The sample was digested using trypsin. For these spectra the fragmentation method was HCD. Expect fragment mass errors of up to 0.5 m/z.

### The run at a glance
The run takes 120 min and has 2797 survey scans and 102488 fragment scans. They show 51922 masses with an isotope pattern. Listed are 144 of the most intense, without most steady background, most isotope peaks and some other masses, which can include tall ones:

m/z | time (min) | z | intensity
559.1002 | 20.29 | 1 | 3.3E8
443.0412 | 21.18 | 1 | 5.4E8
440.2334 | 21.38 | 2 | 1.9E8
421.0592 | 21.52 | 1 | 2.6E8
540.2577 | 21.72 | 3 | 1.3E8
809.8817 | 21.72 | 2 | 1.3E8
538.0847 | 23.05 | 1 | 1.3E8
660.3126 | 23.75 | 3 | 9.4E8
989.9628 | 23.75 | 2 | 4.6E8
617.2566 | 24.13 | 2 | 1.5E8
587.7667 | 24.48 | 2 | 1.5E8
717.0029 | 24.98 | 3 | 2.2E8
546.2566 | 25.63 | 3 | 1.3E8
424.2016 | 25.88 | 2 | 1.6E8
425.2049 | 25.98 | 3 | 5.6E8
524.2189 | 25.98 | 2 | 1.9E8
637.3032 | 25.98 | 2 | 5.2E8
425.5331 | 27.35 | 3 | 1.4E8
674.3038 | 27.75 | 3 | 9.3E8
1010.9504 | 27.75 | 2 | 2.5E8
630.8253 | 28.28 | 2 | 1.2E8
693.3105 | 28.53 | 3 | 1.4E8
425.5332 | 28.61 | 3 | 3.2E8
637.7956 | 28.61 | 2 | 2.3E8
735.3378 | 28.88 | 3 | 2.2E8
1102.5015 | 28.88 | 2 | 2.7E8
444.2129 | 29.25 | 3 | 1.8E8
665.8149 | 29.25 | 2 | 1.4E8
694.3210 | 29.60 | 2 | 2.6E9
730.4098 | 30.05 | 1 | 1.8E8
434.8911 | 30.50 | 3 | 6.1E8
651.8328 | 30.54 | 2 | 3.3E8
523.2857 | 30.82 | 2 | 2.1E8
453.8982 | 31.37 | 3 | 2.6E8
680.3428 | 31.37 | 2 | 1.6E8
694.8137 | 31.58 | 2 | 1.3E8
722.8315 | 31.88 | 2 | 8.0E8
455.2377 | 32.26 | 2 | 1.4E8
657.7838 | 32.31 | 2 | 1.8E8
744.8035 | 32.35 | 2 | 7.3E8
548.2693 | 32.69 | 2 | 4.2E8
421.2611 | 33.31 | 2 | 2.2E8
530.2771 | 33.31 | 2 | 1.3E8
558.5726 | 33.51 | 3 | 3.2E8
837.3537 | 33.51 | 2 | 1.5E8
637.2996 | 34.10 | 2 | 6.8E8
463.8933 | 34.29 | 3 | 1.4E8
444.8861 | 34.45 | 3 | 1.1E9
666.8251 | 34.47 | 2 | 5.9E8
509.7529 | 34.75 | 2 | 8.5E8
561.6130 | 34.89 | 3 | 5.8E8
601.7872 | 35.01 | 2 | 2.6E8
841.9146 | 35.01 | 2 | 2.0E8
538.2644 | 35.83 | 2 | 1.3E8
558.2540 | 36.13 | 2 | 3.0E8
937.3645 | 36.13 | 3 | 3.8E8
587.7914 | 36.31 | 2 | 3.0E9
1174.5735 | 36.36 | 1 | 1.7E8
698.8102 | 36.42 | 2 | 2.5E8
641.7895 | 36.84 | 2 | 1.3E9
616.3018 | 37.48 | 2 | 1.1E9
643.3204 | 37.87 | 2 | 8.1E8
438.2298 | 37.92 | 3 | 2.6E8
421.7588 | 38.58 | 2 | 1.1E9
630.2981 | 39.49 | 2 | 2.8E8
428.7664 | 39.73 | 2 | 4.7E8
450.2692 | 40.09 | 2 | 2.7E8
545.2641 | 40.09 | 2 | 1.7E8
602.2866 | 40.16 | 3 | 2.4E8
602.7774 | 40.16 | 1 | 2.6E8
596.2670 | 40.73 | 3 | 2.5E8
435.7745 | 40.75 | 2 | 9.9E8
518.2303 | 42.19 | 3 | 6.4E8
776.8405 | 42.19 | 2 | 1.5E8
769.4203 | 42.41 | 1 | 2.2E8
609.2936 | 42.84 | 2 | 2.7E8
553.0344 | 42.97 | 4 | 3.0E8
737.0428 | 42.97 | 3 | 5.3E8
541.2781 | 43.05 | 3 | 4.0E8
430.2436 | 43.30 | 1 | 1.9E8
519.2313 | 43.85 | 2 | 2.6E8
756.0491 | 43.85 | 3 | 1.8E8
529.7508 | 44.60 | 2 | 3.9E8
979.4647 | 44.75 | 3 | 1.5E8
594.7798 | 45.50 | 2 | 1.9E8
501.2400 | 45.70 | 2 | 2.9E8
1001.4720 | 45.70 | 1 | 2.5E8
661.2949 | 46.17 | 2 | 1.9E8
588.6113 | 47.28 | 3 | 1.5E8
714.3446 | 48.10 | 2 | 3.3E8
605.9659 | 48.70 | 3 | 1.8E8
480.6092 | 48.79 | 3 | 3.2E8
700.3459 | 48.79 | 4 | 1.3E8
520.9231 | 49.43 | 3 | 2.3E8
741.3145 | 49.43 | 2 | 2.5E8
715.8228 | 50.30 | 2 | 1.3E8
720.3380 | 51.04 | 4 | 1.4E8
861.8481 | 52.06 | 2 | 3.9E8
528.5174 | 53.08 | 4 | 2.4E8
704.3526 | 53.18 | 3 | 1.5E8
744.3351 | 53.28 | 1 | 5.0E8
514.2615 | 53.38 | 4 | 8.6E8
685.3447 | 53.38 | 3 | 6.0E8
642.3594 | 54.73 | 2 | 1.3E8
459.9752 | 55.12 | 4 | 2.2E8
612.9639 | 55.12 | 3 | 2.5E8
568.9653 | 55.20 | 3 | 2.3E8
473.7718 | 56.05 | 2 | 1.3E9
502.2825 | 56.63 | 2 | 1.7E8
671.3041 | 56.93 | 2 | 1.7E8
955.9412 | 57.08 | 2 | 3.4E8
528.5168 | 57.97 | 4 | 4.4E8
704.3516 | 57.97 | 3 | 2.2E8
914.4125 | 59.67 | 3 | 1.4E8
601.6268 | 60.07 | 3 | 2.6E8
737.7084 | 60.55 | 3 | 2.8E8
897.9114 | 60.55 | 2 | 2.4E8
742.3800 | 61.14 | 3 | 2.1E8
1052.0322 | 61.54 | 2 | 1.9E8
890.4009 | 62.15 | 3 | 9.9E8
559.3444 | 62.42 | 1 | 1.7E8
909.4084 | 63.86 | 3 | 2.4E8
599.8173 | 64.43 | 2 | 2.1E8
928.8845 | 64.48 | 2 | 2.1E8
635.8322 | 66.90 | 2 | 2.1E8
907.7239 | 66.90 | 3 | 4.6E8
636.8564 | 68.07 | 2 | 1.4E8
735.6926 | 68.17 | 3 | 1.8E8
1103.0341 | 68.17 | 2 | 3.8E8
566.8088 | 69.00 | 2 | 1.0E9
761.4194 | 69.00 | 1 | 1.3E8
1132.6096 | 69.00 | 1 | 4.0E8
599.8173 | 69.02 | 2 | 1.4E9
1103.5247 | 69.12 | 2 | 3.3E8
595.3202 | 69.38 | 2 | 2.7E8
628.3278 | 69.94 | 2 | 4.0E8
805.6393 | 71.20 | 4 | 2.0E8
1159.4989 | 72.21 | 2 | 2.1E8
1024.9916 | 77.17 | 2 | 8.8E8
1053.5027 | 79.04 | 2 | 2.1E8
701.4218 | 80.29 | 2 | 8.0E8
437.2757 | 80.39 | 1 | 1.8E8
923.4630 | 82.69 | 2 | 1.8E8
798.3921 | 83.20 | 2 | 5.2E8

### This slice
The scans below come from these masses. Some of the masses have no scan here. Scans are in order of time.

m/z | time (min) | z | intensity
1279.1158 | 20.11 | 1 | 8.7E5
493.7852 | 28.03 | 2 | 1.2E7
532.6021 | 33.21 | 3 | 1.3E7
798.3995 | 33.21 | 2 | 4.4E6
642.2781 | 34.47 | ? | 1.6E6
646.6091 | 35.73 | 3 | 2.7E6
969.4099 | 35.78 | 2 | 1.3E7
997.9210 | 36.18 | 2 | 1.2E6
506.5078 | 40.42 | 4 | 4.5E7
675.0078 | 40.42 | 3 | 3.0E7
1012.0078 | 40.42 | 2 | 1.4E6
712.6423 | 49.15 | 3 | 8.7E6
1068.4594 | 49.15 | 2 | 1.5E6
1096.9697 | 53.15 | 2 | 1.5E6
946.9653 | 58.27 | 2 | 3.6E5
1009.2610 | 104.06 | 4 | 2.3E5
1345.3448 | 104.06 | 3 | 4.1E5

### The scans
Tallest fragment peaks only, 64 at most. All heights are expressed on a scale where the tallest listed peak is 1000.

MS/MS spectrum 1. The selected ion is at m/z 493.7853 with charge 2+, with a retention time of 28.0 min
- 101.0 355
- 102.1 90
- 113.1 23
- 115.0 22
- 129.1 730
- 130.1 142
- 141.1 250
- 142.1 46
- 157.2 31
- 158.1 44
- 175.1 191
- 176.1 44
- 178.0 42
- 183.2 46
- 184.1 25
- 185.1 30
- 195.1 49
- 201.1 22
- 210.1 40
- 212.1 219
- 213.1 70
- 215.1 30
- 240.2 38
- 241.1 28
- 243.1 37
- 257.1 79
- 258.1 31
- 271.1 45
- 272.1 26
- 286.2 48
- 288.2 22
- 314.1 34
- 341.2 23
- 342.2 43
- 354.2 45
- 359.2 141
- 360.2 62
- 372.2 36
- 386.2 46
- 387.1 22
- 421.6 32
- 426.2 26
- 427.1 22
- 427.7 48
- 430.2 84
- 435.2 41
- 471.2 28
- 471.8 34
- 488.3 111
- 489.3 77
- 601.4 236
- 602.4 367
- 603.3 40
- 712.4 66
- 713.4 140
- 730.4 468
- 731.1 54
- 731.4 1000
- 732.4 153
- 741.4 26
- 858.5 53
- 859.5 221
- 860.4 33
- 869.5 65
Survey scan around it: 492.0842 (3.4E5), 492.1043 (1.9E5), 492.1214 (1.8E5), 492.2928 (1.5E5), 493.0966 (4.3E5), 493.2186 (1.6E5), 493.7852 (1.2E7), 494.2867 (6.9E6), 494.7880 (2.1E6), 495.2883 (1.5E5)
Candidates, best first:
1. QKEIEIAR | good, 85%
2. KKELSEPR | speculative, 10%
The evidence is split between these peptides.
Marked peaks (first sequence):
ion	m/z
y6+	730.4
a1+	101.0
y5+	601.4
y1+	175.1
y3+	359.2
y6-NH3+	713.4
y4+	488.3
y7++	430.2
b2+	257.1
y6-H2O+	712.4
y7+	858.5
b3+	386.2
y1-NH3+	158.1
y3-NH3+	342.2
b2-NH3+	240.2
y1-H2O+	157.2
b6+	741.4

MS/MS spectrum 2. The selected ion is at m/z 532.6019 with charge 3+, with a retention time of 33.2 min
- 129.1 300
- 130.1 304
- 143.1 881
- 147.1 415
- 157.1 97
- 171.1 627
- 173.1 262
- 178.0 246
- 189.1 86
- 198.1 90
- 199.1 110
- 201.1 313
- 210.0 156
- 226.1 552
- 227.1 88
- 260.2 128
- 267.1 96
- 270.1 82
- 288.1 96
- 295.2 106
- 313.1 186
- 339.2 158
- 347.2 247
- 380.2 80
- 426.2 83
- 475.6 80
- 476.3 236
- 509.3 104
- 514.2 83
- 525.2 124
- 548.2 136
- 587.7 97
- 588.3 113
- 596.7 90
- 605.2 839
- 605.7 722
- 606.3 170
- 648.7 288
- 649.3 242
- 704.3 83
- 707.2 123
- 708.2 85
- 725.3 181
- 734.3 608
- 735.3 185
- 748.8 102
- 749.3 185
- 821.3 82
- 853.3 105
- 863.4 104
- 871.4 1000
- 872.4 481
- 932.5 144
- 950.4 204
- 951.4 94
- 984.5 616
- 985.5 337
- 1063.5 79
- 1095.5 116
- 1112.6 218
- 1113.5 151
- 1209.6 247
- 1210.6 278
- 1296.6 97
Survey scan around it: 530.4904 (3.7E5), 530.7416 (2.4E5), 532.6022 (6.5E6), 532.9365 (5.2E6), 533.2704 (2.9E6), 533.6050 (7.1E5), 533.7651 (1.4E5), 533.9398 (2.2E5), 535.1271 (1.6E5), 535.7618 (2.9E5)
Candidates, best first:
1. VAESPQLHEEESLK | firm, 99%
Marked peaks:
ion	m/z
y7+	871.4
a2+	143.1
y10++	605.7
b2+	171.1
y8+	984.5
y6+	734.3
y7+ M+1	872.4
y1+	147.1
y8+ M+1	985.5
y1-NH3+	130.1
y1-H2O+	129.1
y11++	648.7
y10+	1209.6
y3+	347.2
y4+	476.3
y9+	1112.6
y13++	749.3
y6+ M+1	735.3
b13++ or b7+	725.3
y9+ M+1	1113.5
y2+	260.2
y9-NH3+	1095.5
y5-NH3+	588.3
y11+	1296.6

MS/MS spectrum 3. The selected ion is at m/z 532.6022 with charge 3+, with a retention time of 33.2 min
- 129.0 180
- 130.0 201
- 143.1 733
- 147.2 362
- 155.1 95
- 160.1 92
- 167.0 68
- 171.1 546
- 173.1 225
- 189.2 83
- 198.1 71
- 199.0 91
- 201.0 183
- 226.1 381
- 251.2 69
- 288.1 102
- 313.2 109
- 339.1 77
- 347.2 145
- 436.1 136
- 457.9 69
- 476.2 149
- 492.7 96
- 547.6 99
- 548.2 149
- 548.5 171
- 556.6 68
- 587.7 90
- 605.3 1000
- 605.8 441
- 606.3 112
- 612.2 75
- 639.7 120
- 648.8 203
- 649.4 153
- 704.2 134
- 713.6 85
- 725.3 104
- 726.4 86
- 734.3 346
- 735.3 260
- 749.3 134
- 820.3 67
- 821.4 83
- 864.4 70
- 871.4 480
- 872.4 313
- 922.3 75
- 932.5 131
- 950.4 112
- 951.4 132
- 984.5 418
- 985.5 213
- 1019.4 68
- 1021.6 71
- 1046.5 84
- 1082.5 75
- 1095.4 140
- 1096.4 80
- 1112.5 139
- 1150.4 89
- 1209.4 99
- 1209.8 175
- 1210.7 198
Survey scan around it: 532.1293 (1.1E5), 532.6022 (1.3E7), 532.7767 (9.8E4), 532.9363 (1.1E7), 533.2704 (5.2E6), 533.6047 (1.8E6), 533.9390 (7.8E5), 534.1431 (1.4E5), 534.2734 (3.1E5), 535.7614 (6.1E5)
The same precursor as scan 2 and at about the same time. Shared peaks include scan 2's y6+, y7+, y8+, y9+, y10+, y10++, y11++ and y13++.
Candidates, best first:
1. VAESPQLHEEESLK | firm, 99%
Marked peaks:
ion	m/z
y5+	605.3
a2+	143.1
b2+	171.1
y7+	871.4
y10++	605.8
y8+	984.5
y1+	147.2
y6+	734.3
y7+ M+1	872.4
y8+ M+1	985.5
y11++	648.8
y1-NH3+	130.0
y1-H2O+	129.0
y4+	476.2
y3+	347.2
y9+	1112.5
y7++	436.1
y13++	749.3
b7+ or b13++	725.3
y10+	1209.4
y8++	492.7
y12++	713.6
b6+	612.2
y9++	556.6

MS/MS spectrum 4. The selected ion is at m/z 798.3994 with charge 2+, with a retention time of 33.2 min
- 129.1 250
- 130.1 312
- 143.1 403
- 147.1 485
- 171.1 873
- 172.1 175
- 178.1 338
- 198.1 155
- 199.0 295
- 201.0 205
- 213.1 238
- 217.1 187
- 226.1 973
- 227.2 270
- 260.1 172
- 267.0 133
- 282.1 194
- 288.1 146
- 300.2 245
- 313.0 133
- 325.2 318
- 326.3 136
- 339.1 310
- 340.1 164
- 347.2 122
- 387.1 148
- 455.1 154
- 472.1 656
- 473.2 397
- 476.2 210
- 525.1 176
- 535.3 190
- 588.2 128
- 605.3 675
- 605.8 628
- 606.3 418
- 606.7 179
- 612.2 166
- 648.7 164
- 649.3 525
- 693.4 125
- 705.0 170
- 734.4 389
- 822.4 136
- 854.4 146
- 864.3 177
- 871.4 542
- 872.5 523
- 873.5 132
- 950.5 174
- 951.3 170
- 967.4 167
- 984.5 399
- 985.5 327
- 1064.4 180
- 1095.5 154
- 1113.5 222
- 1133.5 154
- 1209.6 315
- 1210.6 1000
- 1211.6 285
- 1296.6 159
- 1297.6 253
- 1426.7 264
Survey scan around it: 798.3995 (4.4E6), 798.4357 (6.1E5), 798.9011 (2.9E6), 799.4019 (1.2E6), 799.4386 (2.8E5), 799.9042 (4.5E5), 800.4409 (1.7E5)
Same neutral mass as scan 2, at another charge and at about the same time. Recurring here: that scan's y3+, y4+, y6+, y7+, y8+, y10+, y10++ and y11+.
Candidates, best first:
1. VAESPQLHEEESLK | firm, 99%
Marked peaks:
ion	m/z
b2+	171.1
y5+	605.3
y10++	605.8
y7+	871.4
y11++	649.3
y1+	147.1
a2+	143.1
y8+	984.5
y6+	734.4
y10+	1209.6
y1-NH3+	130.1
y1-H2O+	129.1
b3+	300.2
y4+	476.2
b3-H2O+	282.1
y2+	260.1
y8-NH3+	967.4
b6+	612.2
y11+	1296.6
y9-NH3+	1095.5
b4+	387.1
y7-NH3+	854.4
y5-NH3+	588.2
y3+	347.2

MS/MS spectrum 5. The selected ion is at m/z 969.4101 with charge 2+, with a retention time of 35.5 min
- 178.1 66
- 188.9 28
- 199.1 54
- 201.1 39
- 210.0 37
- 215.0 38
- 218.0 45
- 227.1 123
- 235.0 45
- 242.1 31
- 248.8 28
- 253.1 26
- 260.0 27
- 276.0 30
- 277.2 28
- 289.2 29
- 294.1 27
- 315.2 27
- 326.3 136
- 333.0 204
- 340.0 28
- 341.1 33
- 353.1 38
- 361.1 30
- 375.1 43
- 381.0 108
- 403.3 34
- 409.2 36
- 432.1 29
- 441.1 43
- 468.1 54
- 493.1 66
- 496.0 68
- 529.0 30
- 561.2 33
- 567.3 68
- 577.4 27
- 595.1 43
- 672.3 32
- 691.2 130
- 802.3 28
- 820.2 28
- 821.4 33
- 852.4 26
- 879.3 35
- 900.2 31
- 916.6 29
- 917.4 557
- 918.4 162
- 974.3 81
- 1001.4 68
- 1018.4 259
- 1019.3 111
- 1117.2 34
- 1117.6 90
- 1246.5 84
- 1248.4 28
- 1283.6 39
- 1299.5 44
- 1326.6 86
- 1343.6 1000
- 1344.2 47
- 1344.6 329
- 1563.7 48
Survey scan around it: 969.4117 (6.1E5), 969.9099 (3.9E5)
Candidates, best first:
1. VDC(+57.02)GYPEVTPEQC(+57.02)NNR | firm, 99%
Marked peaks:
ion	m/z
y11+	1343.6
y7+	917.4
y8+	1018.4
y7+ M+1	918.4
y5+	691.2
y8+ M+1	1019.3
y9+	1117.6
y11-NH3+	1326.6
y10+	1246.5
a5+	567.3
y8-NH3+	1001.4
y13+	1563.7
b3+	375.1
b5+	595.1
b2+	215.0
b7+	821.4
y11++	672.3
y2+	289.2
b4+	432.1
y6-H2O+	802.3
y6+	820.2

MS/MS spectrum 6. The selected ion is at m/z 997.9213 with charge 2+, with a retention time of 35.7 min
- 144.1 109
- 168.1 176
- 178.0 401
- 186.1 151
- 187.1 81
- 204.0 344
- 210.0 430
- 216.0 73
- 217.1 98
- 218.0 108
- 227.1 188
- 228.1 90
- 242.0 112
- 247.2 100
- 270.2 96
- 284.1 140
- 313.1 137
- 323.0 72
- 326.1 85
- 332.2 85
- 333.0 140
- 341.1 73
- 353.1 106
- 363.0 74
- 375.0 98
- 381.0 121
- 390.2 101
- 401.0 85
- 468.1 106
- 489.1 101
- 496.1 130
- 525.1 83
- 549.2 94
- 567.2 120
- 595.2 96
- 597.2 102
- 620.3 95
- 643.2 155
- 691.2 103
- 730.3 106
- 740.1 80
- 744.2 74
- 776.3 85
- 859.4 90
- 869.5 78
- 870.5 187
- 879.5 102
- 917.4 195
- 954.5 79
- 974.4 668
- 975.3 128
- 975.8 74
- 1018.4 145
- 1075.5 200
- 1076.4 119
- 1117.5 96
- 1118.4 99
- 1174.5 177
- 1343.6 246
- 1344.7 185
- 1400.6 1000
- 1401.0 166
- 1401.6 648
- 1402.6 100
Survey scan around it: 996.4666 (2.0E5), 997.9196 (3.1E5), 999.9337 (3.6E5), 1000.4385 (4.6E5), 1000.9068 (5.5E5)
Candidates, best first:
1. VDC(+57.02)GYPEVTPE(+57.02)QC(+57.02)NNR | speculative, 25%
Marked peaks:
ion	m/z
y11+	1400.6
y7+	974.4
y8+	1075.5
y9+	1174.5
y7+ M+1	975.3
a5+	567.2
y8+ M+1	1076.4
y5+	691.2
b10+	1118.4
b3+	375.0
b5+	595.2
y6-H2O+	859.4

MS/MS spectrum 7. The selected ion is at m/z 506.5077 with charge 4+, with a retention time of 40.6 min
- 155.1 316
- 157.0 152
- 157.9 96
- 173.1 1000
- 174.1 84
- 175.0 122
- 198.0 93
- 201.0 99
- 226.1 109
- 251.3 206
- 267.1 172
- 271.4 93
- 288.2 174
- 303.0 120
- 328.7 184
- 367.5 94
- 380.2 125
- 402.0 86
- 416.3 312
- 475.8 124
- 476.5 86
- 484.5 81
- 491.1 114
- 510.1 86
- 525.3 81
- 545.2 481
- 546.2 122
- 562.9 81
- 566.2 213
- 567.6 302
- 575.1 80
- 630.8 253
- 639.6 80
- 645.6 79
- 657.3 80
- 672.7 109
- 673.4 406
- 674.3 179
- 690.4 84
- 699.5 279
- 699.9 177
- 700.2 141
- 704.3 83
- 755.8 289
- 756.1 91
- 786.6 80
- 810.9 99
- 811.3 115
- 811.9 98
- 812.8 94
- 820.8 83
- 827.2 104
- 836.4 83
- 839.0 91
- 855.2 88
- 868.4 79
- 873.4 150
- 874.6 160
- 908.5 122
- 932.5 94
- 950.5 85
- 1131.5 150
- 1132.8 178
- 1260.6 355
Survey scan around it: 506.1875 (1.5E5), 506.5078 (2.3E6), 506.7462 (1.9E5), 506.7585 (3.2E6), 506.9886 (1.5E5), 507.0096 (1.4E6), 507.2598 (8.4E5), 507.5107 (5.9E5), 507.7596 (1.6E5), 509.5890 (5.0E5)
Candidates, best first:
1. AESPQLHEEESLKEQLR | firm, 99%
Marked peaks:
ion	m/z
a2+	173.1
y4+	545.2
y5+	673.4
y10+	1260.6
y3+	416.3
y12++	755.8
y11++	699.5
y10++	630.8
y9++	566.2
y5+ M+1	674.3
y2+ or b3+	288.2
y1-H2O+	157.0
y9+	1131.5
y7+	873.4
y4+ M+1	546.2
y1+	175.0
b2+	201.0
y6+	786.6

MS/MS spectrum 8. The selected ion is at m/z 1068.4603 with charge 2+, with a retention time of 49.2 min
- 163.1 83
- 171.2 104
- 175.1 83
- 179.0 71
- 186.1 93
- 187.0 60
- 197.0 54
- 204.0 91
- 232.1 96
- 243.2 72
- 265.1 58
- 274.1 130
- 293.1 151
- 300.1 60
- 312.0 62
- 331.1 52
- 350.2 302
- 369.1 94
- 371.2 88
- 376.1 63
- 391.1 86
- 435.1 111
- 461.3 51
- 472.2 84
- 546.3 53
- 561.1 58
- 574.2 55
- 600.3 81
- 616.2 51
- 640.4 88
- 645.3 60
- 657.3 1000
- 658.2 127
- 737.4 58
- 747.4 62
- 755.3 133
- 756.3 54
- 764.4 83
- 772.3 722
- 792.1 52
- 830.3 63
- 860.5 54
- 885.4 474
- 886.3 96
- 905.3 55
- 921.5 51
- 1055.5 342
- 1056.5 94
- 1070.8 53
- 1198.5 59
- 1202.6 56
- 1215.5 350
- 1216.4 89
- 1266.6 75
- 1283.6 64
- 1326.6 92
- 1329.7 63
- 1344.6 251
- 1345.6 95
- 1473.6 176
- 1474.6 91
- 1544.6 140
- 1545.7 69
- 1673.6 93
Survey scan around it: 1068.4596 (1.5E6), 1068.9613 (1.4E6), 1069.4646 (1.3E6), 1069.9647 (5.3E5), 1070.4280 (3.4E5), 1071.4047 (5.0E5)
Candidates, best first:
1. YEGLEAEEC(+57.02)GILDGC(+57.02)AHGR | firm, 99%
Marked peaks:
ion	m/z
y6+	657.3
y7+	772.3
y8+	885.4
y11+	1215.5
y10+	1055.5
b3+	350.2
y12+	1344.6
y13+	1473.6
b2+	293.1
y14+	1544.6
y7-NH3+	755.3
y6+ M+1	658.2
a4+	435.1
y8+ M+1	886.3
y2+	232.1
y12+ M+1	1345.6
y10+ M+1	1056.5
y3+	369.1
y15+	1673.6
y12-H2O+	1326.6
y13+ M+1	1474.6
y11+ M+1	1216.4
y6-NH3+	640.4
a7+	764.4
y1+	175.1
y5+	600.3
y14+ M+1	1545.7
b6-H2O+	645.3
y11-NH3+	1198.5
a2+	265.1
y13++	737.4
b5-H2O+	574.2
y7-NH3+ M+1	756.3
b8+	921.5

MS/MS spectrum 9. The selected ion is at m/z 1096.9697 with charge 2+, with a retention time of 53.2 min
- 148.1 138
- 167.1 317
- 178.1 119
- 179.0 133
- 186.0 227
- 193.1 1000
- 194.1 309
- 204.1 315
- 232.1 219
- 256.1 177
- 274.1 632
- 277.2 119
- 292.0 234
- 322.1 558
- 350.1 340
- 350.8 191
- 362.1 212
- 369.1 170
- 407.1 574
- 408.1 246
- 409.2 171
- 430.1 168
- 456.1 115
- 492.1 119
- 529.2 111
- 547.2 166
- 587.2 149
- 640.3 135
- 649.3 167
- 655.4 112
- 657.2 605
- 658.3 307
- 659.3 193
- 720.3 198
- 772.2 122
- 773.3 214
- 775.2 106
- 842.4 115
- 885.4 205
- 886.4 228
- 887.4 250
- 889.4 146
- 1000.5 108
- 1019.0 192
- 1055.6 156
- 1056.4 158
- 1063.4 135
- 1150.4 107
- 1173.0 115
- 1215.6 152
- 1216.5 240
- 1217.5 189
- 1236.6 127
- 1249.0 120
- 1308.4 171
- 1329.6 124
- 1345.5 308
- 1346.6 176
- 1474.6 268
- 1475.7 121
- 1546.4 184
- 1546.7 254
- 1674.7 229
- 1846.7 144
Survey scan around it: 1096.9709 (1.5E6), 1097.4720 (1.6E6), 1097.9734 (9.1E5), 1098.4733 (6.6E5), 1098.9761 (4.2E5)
Relative to scan 8, the neutral mass is about 57.02 Da heavier. Shared peaks include that scan's y2+, y3+, y6+, y7+, y8+, y10+ and y11+. Shifted by that mass: scan 8's b2+ to 350.1, b3+ to 407.1.
Candidates, best first:
1. (+57.02)-YEGLEAEEC(+57.02)GILDGC(+57.02)AHGR | fair, 70%
Marked peaks:
ion	m/z
a1+	193.1
y6+	657.2
b3+	407.1
a2+	322.1
b2+	350.1
y6+ M+1	658.3
y2+	232.1
y8+	885.4
b6+	720.3
b11+	1308.4
y3+	369.1
b5+	649.3
y10+	1055.6
y11+	1215.6
y6-NH3+	640.3
y7+	772.2
a4+	492.1

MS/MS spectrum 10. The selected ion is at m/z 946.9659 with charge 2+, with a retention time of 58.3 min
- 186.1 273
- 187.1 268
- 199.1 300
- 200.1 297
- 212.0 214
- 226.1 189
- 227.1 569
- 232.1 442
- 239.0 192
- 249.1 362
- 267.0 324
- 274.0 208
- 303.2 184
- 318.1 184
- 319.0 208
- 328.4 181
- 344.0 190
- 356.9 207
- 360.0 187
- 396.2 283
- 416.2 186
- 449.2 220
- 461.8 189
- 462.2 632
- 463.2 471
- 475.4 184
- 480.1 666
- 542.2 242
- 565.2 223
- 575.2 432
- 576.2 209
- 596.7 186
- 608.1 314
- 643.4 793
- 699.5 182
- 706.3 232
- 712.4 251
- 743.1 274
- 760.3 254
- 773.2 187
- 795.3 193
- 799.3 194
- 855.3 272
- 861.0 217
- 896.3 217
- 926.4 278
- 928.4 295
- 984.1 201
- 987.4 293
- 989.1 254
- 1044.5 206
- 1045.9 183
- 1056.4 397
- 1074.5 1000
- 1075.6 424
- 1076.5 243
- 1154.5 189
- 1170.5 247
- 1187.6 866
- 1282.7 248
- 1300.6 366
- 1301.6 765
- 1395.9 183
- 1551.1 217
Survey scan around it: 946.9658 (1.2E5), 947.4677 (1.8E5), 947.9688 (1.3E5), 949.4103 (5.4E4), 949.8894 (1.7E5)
Candidates, best first:
1. (+57.02)-SSFTILLSNTETHEEK | fair, 65%
Marked peaks:
ion	m/z
y9+	1074.5
y10+	1187.6
y5+	643.4
b4+	480.1
b4-H2O+	462.2
b2+	232.1
b5-H2O+	575.2
y9+ M+1	1075.6
y11+	1300.6
y8+	987.4
y7-H2O+	855.3
y10-NH3+	1170.5
y4+	542.2
b6+	706.3
a5+	565.2
b5-H2O+ M+1	576.2

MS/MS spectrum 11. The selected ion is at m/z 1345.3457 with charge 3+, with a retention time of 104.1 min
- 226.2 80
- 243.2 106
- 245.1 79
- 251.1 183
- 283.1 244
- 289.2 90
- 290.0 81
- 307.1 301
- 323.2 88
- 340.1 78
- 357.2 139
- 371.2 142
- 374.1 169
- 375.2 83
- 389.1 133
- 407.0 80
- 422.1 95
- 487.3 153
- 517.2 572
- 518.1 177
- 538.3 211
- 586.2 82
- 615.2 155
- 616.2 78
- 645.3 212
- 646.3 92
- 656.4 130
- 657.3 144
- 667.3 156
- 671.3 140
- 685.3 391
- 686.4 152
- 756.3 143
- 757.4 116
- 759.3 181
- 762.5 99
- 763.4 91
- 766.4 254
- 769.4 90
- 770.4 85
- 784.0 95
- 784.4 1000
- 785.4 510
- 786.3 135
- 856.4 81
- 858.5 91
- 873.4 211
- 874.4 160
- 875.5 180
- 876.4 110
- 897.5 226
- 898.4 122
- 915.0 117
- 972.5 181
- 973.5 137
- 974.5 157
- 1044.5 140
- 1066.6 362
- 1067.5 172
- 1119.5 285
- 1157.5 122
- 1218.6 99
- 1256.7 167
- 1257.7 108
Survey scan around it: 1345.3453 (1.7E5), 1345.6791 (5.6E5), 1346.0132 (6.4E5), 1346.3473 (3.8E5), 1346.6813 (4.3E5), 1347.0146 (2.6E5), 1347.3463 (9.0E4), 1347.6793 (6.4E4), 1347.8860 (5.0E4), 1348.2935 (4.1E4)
Candidates, best first:
1. LHTDAFVPGQPFELQFLVLENEYQVFVNNKPIC(+57.02)Q | good, 90%
Marked peaks:
ion	m/z
b7+	784.4
y4+	517.2
b7+ M+1	785.4
b6+	685.3
b10+	1066.6
y2+	307.1
y9+	1119.5
b7-H2O+	766.4
y5+	645.3
b5+	538.3
y7+	873.4
b2+	251.1
y6+	759.3
y8+	972.5
y4+ M+1	518.1
b10+ M+1	1067.5
b6-H2O+	667.3
b6+ M+1	686.4
a6+	657.3
a7+	756.3
y8+ M+1	973.5
y10+	1218.6
y5+ M+1	646.3
y5++	323.2
y7-NH3+	856.4

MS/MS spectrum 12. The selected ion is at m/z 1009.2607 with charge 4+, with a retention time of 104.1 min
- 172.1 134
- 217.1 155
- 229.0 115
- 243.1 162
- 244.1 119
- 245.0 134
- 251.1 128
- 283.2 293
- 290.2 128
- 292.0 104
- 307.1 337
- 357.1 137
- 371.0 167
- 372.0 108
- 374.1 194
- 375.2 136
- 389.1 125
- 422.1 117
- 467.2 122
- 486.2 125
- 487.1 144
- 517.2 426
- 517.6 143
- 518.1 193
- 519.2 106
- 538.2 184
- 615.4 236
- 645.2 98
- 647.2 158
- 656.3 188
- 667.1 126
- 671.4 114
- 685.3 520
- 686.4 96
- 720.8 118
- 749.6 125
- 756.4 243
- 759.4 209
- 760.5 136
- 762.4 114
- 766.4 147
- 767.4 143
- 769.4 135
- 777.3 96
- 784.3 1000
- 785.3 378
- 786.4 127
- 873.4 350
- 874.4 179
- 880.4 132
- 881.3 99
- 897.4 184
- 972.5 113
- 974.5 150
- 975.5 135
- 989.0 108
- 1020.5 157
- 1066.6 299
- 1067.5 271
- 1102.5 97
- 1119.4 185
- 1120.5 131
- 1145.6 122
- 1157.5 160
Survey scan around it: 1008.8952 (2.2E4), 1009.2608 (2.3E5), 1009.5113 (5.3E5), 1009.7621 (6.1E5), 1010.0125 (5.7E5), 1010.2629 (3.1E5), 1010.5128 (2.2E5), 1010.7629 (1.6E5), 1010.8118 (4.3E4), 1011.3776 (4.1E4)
Same neutral mass as scan 11, in a different charge state and at about the same time. Recurring here: scan 11's b10+, y2+, y4+, y5+, y6+, y7+, y8+ and y9+.
Candidates, best first:
1. LHTDAFVPGQPFELQFLVLENEYQVFVNNKPIC(+57.02)Q | firm, 99%
Marked peaks:
ion	m/z
b7+	784.3
b6+	685.3
y4+	517.2
b7+ M+1	785.3
y7+	873.4
y2+	307.1
b10+	1066.6
y6+	759.4
y9+	1119.4
b5+	538.2
y7+ M+1	874.4
b18++	1020.5
b7-H2O+	766.4
y9+ M+1	1120.5
b2+	251.1
b4+	467.2
b11-H2O+	1145.6
y8+	972.5
y5+	645.2
y9-NH3+	1102.5
b6+ M+1	686.4

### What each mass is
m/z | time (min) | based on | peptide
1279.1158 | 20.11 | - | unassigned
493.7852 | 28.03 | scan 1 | QKEIEIAR
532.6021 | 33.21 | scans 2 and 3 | VAESPQLHEEESLK
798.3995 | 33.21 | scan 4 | VAESPQLHEEESLK
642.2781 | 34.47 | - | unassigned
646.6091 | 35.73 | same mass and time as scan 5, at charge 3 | VDC(+57.02)GYPEVTPEQC(+57.02)NNR
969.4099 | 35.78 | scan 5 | VDC(+57.02)GYPEVTPEQC(+57.02)NNR
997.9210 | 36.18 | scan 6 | VDC(+57.02)GYPEVTPE(+57.02)QC(+57.02)NNR (only a guess)
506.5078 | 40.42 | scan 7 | AESPQLHEEESLKEQLR
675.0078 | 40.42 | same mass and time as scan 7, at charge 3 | AESPQLHEEESLKEQLR
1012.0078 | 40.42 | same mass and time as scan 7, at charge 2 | AESPQLHEEESLKEQLR
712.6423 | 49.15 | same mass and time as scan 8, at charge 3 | YEGLEAEEC(+57.02)GILDGC(+57.02)AHGR
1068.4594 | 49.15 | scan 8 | YEGLEAEEC(+57.02)GILDGC(+57.02)AHGR
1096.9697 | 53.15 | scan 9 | (+57.02)-YEGLEAEEC(+57.02)GILDGC(+57.02)AHGR (uncertain)
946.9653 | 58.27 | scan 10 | (+57.02)-SSFTILLSNTETHEEK (uncertain)
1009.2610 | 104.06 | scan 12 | LHTDAFVPGQPFELQFLVLENEYQVFVNNKPIC(+57.02)Q
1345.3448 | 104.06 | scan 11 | LHTDAFVPGQPFELQFLVLENEYQVFVNNKPIC(+57.02)Q